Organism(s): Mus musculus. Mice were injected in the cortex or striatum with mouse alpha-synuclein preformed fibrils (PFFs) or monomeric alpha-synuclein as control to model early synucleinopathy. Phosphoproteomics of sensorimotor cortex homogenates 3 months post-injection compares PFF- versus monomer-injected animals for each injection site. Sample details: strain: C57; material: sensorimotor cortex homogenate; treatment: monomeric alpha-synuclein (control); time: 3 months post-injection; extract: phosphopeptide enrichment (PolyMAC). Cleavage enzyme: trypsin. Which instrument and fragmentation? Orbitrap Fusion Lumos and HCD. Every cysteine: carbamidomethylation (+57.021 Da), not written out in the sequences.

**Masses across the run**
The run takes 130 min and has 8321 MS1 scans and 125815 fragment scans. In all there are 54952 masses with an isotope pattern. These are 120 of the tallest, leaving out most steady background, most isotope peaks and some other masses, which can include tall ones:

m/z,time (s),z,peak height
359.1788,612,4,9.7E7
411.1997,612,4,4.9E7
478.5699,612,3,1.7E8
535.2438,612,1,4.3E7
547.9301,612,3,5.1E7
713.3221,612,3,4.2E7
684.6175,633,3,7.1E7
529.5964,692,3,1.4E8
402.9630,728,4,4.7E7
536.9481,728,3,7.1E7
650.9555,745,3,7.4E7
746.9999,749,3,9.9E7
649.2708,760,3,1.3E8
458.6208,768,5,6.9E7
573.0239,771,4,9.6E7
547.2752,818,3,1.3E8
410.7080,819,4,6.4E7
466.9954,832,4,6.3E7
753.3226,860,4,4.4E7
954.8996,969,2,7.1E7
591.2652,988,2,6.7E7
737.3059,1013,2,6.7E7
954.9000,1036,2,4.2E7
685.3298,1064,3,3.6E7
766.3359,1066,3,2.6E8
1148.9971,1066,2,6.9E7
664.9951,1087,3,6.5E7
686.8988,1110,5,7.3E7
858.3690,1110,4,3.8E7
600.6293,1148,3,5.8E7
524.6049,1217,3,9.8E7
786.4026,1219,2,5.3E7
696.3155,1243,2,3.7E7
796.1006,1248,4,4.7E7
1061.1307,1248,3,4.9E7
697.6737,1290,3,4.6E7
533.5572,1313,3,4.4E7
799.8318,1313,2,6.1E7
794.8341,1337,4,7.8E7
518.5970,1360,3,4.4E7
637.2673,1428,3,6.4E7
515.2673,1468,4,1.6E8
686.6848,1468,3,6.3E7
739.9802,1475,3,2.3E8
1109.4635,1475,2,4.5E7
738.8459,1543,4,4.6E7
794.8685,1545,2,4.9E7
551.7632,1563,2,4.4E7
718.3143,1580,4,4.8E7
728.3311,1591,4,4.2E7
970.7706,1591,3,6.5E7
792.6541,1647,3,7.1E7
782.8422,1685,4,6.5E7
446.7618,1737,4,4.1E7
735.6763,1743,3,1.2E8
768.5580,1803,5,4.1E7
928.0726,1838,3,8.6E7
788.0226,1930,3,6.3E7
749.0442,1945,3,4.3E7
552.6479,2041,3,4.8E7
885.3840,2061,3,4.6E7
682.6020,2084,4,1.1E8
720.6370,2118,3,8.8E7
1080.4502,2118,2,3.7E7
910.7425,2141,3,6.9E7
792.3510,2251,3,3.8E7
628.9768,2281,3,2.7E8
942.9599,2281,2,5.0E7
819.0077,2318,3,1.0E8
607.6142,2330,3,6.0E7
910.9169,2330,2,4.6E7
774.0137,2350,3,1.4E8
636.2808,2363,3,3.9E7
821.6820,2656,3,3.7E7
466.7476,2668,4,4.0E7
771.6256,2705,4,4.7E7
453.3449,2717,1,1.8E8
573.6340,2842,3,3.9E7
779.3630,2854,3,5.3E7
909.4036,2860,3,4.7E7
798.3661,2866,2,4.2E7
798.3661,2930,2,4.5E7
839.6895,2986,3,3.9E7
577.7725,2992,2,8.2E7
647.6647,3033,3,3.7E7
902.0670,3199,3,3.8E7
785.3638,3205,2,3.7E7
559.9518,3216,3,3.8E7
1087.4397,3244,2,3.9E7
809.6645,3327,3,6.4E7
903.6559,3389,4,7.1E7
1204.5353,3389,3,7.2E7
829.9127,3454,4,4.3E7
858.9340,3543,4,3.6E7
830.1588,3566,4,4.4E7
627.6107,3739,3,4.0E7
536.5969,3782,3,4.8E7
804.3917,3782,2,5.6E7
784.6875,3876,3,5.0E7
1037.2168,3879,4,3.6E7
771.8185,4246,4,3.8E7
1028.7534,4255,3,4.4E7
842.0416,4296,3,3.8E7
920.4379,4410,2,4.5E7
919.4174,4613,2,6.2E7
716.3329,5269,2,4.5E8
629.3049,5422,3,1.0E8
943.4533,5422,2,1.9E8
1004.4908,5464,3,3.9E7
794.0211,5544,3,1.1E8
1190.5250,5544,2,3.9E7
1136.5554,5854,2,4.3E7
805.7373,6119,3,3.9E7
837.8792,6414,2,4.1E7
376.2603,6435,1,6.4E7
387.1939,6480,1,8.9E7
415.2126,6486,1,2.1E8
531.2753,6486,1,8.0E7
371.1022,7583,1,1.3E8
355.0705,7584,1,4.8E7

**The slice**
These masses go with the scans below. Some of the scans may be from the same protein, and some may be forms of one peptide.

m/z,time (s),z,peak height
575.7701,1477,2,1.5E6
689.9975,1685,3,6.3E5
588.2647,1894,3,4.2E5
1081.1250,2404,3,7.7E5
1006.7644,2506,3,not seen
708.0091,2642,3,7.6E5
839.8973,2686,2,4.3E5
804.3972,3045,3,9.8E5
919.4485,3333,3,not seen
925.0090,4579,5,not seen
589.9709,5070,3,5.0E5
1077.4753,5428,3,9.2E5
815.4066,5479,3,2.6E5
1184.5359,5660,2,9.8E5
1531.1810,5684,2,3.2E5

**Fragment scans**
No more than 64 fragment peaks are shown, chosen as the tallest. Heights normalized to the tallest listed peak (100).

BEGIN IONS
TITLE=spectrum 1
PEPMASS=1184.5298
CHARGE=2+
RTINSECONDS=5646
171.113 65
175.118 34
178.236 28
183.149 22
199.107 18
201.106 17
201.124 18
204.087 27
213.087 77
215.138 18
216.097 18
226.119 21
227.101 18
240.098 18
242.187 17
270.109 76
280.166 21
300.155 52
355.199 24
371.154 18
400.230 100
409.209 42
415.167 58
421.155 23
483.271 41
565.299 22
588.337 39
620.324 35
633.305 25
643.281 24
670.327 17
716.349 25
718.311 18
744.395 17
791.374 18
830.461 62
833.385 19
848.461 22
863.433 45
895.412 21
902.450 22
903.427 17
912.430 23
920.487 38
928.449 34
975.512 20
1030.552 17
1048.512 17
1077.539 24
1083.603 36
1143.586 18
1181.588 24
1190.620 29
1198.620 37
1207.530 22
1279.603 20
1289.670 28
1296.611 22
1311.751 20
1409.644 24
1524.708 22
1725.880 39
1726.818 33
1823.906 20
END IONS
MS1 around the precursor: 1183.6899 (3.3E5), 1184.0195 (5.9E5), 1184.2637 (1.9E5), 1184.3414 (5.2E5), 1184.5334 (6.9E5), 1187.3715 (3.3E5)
Peptide call: GIEFPMADLDALS(ph)PIHT(ph)PQR
Conf.: 99%
From: TOM1-like protein 2 (Tom1l2, Q5SRX1)
Explained peaks:
400.230 y3
171.113 b2
830.461 y7-98
415.167 internal PMAD
300.155 b3
483.271 y4-98
620.324 y5-98
175.118 y1
928.449 y7
1726.818 y15-98
1181.588 y10-98
912.430 y16-98^2
1296.611 y11-98
1524.708 y13-98
718.311 y5

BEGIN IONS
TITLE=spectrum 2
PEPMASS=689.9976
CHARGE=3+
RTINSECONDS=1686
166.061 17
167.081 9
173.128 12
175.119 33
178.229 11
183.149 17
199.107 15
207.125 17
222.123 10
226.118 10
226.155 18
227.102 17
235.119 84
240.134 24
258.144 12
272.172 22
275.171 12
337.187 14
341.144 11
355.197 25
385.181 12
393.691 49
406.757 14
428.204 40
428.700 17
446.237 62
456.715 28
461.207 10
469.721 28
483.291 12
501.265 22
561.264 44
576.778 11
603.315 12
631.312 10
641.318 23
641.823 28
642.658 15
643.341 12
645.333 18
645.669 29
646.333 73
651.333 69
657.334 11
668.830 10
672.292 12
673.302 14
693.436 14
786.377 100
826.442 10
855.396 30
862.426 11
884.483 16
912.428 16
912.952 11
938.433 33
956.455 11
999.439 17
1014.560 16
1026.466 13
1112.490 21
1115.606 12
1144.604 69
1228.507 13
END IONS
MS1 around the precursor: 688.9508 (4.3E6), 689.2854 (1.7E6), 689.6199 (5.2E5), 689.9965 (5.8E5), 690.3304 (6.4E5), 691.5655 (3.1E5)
Peptide call: KPEKPLFSSTS(ph)PQDSSPR
Conf.: 95%
From: Nuclear factor 1 B-type (Nfib, P97863)
Explained peaks:
786.377 y7
446.237 y4
393.691 y7^2
561.264 y5
428.204 y8-98^2
175.119 y1
938.433 b17-18^2
855.396 b15^2
355.197 b3
272.172 y2
226.155 b2
1014.560 b9
693.436 b6
337.187 b3-18
672.292 y6-17
483.291 b4
1115.606 b10
385.181 y7-17^2
956.455 y9-98
341.144 internal PQD
657.334 precursor-98^3

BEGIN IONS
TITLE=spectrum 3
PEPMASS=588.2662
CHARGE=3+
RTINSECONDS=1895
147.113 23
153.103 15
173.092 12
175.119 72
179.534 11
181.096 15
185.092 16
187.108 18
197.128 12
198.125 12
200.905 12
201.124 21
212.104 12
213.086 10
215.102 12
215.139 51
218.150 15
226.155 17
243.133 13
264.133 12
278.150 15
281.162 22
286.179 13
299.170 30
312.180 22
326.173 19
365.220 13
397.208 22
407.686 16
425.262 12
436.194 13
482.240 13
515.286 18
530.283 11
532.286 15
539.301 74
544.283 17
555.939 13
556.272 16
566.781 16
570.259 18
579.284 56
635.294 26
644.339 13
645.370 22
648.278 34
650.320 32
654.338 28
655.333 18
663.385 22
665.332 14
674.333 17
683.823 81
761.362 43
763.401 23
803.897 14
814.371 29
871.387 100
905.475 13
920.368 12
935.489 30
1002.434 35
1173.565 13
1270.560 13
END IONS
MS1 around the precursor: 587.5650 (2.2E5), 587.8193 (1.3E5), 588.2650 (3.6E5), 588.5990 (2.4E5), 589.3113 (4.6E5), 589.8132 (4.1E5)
Peptide call: KS(ph)TPPGLMGCDNIHR
Conf.: 60%
Other possibilities: KST(ph)PPGLMGCDNIHR (confidence 35%)
Same sequence; the site is what is uncertain.
From: Rho GTPase activating protein 32 (Arhgap32, S4R2G6)
Explained peaks (top candidate):
871.387 y7
683.823 y12^2
539.301 y4
175.119 y1
761.362 b7
1002.434 y8
648.278 b6
299.170 b3-98
814.371 y6
654.338 y5
635.294 y11^2
312.180 y2
663.385 b7-98
407.686 y6^2
436.194 y7^2
365.220 internal PPGL
425.262 y3
198.125 b2-98

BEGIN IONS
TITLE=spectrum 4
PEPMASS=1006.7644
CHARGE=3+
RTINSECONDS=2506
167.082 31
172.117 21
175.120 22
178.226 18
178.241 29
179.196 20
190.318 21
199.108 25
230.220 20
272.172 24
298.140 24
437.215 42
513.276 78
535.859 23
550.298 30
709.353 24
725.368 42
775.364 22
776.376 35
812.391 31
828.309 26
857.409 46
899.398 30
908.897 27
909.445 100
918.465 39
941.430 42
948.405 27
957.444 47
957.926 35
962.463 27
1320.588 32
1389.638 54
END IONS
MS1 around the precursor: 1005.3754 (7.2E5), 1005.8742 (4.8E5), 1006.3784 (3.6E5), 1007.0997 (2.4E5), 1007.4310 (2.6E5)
Peptide call: TPSKDQEAPS(ph)PEALPS(ph)PGQESPDGPSPR
Conf.: 90%
From: Striated muscle-specific serine/threonine-protein kinase (Speg, Q62407)
Explained peaks:
513.276 y5
1389.638 y14-98
857.409 b8
941.430 y9
725.368 y7
1320.588 b13-98
812.391 y8
199.108 b2
272.172 y2
298.140 internal EAP
175.120 y1

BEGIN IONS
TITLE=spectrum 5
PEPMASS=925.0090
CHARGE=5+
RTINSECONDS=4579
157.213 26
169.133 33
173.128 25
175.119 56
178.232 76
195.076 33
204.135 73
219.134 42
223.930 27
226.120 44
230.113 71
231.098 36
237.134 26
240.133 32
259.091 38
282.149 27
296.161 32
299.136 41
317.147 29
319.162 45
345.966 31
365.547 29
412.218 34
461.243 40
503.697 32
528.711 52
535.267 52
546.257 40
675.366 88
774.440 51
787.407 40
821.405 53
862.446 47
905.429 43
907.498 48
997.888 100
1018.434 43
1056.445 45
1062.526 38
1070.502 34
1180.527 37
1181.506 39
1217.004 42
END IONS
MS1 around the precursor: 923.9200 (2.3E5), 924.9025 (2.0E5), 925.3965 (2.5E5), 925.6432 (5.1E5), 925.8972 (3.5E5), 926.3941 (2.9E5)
Peptide call: no reliable match

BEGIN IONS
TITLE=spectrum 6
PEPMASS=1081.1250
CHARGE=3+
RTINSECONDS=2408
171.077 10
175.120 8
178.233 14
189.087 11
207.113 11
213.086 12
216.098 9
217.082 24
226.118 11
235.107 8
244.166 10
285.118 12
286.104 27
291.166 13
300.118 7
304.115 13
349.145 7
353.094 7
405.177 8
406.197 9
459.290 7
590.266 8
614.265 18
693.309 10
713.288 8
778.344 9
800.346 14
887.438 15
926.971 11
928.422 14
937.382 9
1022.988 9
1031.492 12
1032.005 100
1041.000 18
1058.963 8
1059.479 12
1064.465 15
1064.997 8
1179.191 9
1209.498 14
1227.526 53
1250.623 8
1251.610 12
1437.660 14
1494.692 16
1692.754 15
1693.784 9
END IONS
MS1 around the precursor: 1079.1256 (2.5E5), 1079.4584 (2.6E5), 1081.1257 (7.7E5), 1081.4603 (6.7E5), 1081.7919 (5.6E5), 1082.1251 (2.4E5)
Peptide call: TDSFSNTASSPDATS(ph)PTGPLPSDQHQEDSGK
Conf.: 45%
Other possibilities: TDSFSNTASS(ph)PDATSPTGPLPSDQHQEDSGK (confidence 25%); TDSFSNTASSPDAT(ph)SPTGPLPSDQHQEDSGK (confidence 5%); TDSFSNTAS(ph)SPDATSPTGPLPSDQHQEDSGK (confidence 5%); other (confidence 20%)
Same sequence; the site is what is uncertain.
From: Rho GTPase-activating protein 25 (Arhgap25, Q8BYW1)
Explained peaks (top candidate):
1227.526 y11
286.104 b3-18
217.082 b2
614.265 y11^2
1494.692 y14
1692.754 y16
1209.498 y23^2
800.346 y7
928.422 y8
1437.660 y13
304.115 b3
291.166 y3
189.087 a2
406.197 y4
300.118 internal SPD

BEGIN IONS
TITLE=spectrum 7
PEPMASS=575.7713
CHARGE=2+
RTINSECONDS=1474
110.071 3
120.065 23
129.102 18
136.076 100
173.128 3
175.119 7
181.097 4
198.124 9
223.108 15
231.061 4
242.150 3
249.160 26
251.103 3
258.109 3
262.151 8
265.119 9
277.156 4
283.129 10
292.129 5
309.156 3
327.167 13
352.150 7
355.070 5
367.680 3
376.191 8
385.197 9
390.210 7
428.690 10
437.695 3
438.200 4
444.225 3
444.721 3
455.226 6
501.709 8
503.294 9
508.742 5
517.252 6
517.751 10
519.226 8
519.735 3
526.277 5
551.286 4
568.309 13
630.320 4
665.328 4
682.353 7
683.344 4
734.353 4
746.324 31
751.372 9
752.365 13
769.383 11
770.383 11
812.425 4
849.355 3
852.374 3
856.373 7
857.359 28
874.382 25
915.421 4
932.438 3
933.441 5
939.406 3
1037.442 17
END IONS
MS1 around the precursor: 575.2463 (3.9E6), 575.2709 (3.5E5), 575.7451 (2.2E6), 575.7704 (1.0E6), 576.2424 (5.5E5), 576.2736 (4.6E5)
Peptide call: IYQY(ph)IQSR
Conf.: 98%
From: Dual specificity tyrosine-phosphorylation-regulated kinase 1A (Dyrk1a, Q61214) (or a close relative)
Explained peaks:
136.076 Imm-Y
746.324 y5
857.359 y6-17
249.160 a2
874.382 y6
1037.442 y7
428.690 y6-18^2
503.294 y4
262.151 y2
519.226 y7^2
390.210 y3
856.373 y6-18
175.119 y1
292.129 internal YQ
277.156 b2
437.695 y6^2
242.150 internal IQ

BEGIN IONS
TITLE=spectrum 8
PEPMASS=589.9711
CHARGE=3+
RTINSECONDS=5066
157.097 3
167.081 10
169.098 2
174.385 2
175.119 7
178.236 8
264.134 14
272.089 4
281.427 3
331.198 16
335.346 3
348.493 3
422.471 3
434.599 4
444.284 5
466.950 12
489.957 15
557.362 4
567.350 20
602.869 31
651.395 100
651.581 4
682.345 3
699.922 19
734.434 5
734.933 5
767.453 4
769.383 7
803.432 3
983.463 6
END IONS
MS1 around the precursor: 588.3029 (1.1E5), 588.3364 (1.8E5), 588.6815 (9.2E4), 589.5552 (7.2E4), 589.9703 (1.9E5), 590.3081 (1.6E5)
Peptide call: SDS(ph)PPAPLRPWVPLR
Conf.: 95%
From: Striated muscle-specific serine/threonine-protein kinase (Speg, Q62407)
Explained peaks:
651.395 y11^2
602.869 y10^2
567.350 y9^2
699.922 y12^2
466.950 y12^3
175.119 y1
734.933 y13-98^2 isotope
734.434 y13-98^2
272.089 b3-98
767.453 y6
169.098 internal PA

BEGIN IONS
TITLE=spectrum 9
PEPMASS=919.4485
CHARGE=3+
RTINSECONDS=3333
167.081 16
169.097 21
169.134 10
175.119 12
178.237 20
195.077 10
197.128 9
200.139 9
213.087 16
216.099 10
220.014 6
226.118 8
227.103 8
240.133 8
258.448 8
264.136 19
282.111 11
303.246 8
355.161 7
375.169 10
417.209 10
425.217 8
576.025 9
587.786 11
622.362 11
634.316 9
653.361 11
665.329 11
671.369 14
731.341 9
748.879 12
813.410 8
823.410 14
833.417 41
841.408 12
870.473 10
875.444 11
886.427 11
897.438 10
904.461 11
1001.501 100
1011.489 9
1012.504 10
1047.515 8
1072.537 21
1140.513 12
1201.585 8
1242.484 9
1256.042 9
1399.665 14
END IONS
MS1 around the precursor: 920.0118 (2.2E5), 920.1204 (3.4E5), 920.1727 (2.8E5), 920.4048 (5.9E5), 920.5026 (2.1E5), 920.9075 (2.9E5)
Peptide call: AKAAETVPDLPS(ph)PPTEAPAPASNTSTR
Conf.: 90%
From: TOM1-like protein 2 (Tom1l2, Q5SRX1)
Explained peaks:
1001.501 y10
833.417 y8
1072.537 y11
169.097 internal AP
213.087 internal PD
1399.665 y14
671.369 b7
748.879 y15^2
175.119 y1
665.329 y6
653.361 b7-18
886.427 y9-18
904.461 y9
169.134 internal VP-28
216.099 internal NT
417.209 y8^2
200.139 b2
197.128 internal VP
1201.585 y12
240.133 internal APA

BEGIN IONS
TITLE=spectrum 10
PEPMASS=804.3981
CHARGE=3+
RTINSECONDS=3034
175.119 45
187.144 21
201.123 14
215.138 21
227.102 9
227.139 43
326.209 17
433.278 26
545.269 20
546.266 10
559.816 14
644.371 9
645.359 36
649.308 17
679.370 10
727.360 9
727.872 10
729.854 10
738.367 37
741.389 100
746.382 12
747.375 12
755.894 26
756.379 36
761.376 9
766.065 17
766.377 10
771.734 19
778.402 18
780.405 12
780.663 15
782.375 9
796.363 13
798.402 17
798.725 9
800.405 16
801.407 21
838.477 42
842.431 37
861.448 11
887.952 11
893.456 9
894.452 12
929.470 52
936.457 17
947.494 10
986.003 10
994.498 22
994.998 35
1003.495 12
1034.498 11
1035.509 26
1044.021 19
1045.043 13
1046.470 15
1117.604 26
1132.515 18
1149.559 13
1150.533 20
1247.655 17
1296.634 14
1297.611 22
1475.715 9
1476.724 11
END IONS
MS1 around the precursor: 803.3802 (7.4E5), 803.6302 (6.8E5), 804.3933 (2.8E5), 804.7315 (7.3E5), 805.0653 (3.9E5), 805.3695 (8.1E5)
Peptide call: (ac)-ALVTVSRS(ph)PPASGHSTPVGPTDR
Conf.: 55%
Other possibilities: (ac)-ALVTVS(ph)RSPPASGHSTPVGPTDR (confidence 30%); (ac)-ALVT(ph)VSRSPPASGHSTPVGPTDR (confidence 10%)
Same sequence; the site is what is uncertain.
From: protein-serine/threonine phosphatase (Ssh3, A0A498WGL8)
Explained peaks (top candidate):
741.389 y7
929.470 y9
175.119 y1
227.139 b2
838.477 b8-98
842.431 y8
738.367 y15^2
994.998 y20-98^2 isotope
994.498 y20-98^2
545.269 y5
771.734 precursor-98^3
798.402 precursor-18^3
326.209 b3
936.457 b8
201.123 internal VT
1149.559 y22^2
894.452 y18-98^2
1476.724 y15 isotope
729.854 y15-17^2
798.725 precursor-17^3
1475.715 y15

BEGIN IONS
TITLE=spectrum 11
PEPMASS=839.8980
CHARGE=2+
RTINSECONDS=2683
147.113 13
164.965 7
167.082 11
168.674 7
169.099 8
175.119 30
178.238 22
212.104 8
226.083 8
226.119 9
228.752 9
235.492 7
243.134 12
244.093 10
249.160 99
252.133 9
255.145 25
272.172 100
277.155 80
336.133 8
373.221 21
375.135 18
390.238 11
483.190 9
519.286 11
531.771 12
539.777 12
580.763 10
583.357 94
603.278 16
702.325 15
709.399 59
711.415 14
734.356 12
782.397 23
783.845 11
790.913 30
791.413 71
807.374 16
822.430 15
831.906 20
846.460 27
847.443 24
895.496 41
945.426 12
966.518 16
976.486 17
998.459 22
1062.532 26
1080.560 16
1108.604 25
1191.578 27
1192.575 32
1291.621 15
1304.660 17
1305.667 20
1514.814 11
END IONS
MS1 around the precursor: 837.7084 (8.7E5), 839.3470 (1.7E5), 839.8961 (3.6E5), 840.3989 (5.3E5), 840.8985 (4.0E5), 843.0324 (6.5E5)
Peptide call: IYLESEHGS(ph)PLTPR
Conf.: 99%
From: BCL11 transcription factor A (Bcl11a, Q9QYE3)
Explained peaks:
272.172 y2
249.160 a2
583.357 y5
277.155 b2
709.399 y7-98
1192.575 y11-98 isotope
175.119 y1
790.913 precursor-98^2
1191.578 y11-98
846.460 y8-98
1062.532 y10-98
255.145 y2-17
998.459 b9-98
373.221 y3
1305.667 y12-98 isotope
1304.660 y12-98
807.374 y7
734.356 y13-98^2
531.771 y10-98^2
243.134 internal LE
390.238 b3
519.286 b4
580.763 y10^2

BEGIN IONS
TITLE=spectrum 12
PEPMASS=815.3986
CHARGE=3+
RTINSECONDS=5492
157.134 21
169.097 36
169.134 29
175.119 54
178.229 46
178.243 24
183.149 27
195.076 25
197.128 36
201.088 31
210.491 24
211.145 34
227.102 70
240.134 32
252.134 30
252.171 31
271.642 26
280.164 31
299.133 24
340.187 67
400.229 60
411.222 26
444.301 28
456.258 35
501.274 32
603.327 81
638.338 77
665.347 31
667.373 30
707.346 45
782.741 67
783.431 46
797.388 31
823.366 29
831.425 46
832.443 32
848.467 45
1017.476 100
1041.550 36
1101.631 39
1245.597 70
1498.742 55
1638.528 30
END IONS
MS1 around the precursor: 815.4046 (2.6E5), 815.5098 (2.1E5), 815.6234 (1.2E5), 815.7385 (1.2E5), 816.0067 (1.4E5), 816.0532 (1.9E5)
Peptide call: RGIEFPMADLDALS(ph)PIHTPQR
Conf.: 99%
From: TOM1-like protein 2 (Tom1l2, Q5SRX1)
Explained peaks:
1017.476 b9
603.327 b5
638.338 y5
1245.597 b11
782.741 precursor-98^3
400.229 y3
1498.742 b14-98
175.119 y1
831.425 b7
848.467 y7
1101.631 y10-98
456.258 b4
211.145 internal PI
501.274 y4
183.149 internal PI-28

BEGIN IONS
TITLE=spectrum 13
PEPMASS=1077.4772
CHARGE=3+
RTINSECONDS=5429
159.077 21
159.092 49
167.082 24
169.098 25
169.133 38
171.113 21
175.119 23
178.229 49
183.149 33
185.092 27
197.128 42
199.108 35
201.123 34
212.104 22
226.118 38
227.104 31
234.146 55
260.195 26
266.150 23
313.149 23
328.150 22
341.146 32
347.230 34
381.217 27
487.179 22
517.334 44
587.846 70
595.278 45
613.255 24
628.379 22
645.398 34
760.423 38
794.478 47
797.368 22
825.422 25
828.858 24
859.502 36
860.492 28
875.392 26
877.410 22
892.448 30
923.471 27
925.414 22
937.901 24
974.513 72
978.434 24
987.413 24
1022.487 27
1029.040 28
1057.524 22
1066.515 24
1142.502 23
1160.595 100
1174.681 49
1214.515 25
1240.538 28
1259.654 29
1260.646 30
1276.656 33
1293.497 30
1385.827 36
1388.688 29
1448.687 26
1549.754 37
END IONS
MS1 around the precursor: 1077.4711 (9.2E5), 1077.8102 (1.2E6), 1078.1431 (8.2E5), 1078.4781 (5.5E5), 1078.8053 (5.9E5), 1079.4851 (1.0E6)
Peptide call: SSGDGTEWDKDDLS(ph)PTAEVWDVDQGLISK
Conf.: 75%
Other possibilities: other (confidence 25%)
From: Striatin-3 (Strn3, Q9ERG2), if the peptide is right
Explained peaks:
1160.595 y10
974.513 y9
234.146 y2
159.092 Imm-W
517.334 y5
760.423 y7
859.502 y8
645.398 y6
347.230 y3
1293.497 b12
1388.688 y12
1259.654 y11
487.179 b6-18

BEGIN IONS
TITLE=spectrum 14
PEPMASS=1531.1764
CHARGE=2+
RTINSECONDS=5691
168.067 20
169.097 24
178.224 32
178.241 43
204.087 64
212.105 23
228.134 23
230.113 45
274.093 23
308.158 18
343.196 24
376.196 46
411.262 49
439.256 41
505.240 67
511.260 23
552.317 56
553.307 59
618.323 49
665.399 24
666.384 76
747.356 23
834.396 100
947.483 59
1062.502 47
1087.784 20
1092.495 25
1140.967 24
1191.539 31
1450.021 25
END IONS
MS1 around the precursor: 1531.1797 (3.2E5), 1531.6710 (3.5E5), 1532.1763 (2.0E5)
Peptide call: QTLINIPALNDS(ph)DS(ph)EVEDISEIESNR
Conf.: 90%
From: Tight junction protein 2 (Tjp2, Q9Z0U1)
Explained peaks:
834.396 y7
666.384 b6-17
505.240 y4
553.307 b5-17
947.483 y8
552.317 b5-18
618.323 y5
1062.502 y9
376.196 y3
230.113 b2
439.256 b4-17
1191.539 y10
343.196 b3
169.097 internal PA
665.399 b6-18
1140.967 y20-98^2
747.356 y6
212.105 b2-18
228.134 internal IN

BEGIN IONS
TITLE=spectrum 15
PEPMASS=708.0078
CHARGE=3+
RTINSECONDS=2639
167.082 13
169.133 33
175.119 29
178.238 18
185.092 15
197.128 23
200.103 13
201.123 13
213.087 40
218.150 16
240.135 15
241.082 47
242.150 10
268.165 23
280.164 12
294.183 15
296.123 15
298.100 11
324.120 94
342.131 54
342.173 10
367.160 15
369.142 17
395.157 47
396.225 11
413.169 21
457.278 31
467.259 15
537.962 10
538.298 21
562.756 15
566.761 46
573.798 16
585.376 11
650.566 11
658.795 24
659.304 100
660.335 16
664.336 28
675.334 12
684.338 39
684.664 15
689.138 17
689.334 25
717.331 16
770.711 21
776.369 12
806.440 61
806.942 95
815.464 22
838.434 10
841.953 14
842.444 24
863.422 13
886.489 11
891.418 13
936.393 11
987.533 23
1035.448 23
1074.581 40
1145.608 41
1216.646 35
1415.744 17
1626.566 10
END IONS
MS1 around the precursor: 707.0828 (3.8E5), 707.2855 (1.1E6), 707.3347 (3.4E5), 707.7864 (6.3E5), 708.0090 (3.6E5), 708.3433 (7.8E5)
Peptide call: (ac)-S(ph)ETAPVAQAASTATEKPAAAK
Conf.: 80%
Other possibilities: (ac)-SET(ph)APVAQAASTATEKPAAAK (confidence 15%)
Same sequence; the site is what is uncertain.
From: Histone H1.1 (H1-1, P43275)
Explained peaks (top candidate):
806.942 y17^2 isotope
806.440 y17^2
342.131 b3-98
241.082 b2-98
1145.608 y12
1074.581 y11
1216.646 y13
457.278 y5
664.336 y14-17^2
987.533 y10
268.165 internal APV
815.464 y8
538.298 internal PVAQAA
413.169 b4-98
1415.744 y15
218.150 y2
240.135 internal PAA
467.259 internal PVAQA
841.953 y18^2
201.123 y2-17
585.376 y6
886.489 y9
396.225 internal PVAQ

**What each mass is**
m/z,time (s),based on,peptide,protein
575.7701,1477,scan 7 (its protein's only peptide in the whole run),IYQY(ph)IQSR,Dyrk1a (or a close relative) (rests on one peptide)
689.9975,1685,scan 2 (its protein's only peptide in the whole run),KPEKPLFSSTS(ph)PQDSSPR,Nfib (rests on one peptide)
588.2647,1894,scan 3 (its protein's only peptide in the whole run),KS(ph)TPPGLMGCDNIHR (site uncertain),Arhgap32 (rests on one peptide)
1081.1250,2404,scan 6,TDSFSNTASSPDATS(ph)PTGPLPSDQHQEDSGK (site uncertain),Arhgap25
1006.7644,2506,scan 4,TPSKDQEAPS(ph)PEALPS(ph)PGQESPDGPSPR,Speg
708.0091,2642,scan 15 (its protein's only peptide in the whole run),(ac)-S(ph)ETAPVAQAASTATEKPAAAK (site uncertain),H1-1 (rests on one peptide)
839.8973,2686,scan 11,IYLESEHGS(ph)PLTPR,Bcl11a
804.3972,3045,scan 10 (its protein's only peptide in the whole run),(ac)-ALVTVSRS(ph)PPASGHSTPVGPTDR (site uncertain),Ssh3 (rests on one peptide)
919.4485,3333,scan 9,AKAAETVPDLPS(ph)PPTEAPAPASNTSTR,Tom1l2
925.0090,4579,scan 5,unassigned,-
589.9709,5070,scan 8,SDS(ph)PPAPLRPWVPLR,Speg
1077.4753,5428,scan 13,SSGDGTEWDKDDLS(ph)PTAEVWDVDQGLISK (uncertain),"Strn3, if the peptide is right"
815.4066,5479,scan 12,RGIEFPMADLDALS(ph)PIHTPQR,Tom1l2
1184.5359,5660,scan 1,GIEFPMADLDALS(ph)PIHT(ph)PQR,Tom1l2
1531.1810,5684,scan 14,QTLINIPALNDS(ph)DS(ph)EVEDISEIESNR,Tjp2

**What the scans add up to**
- Scans 1, 9 and 12: 3 peptides of TOM1-like protein 2 (Tom1l2, Q5SRX1). These scans cover residues 147-167 and 468-494 of its 507 residues.
- Scans 4 and 8: 2 peptides of Striated muscle-specific serine/threonine-protein kinase (Speg, Q62407). These scans cover residues 421-435 and 1984-2011 of its 3262 residues.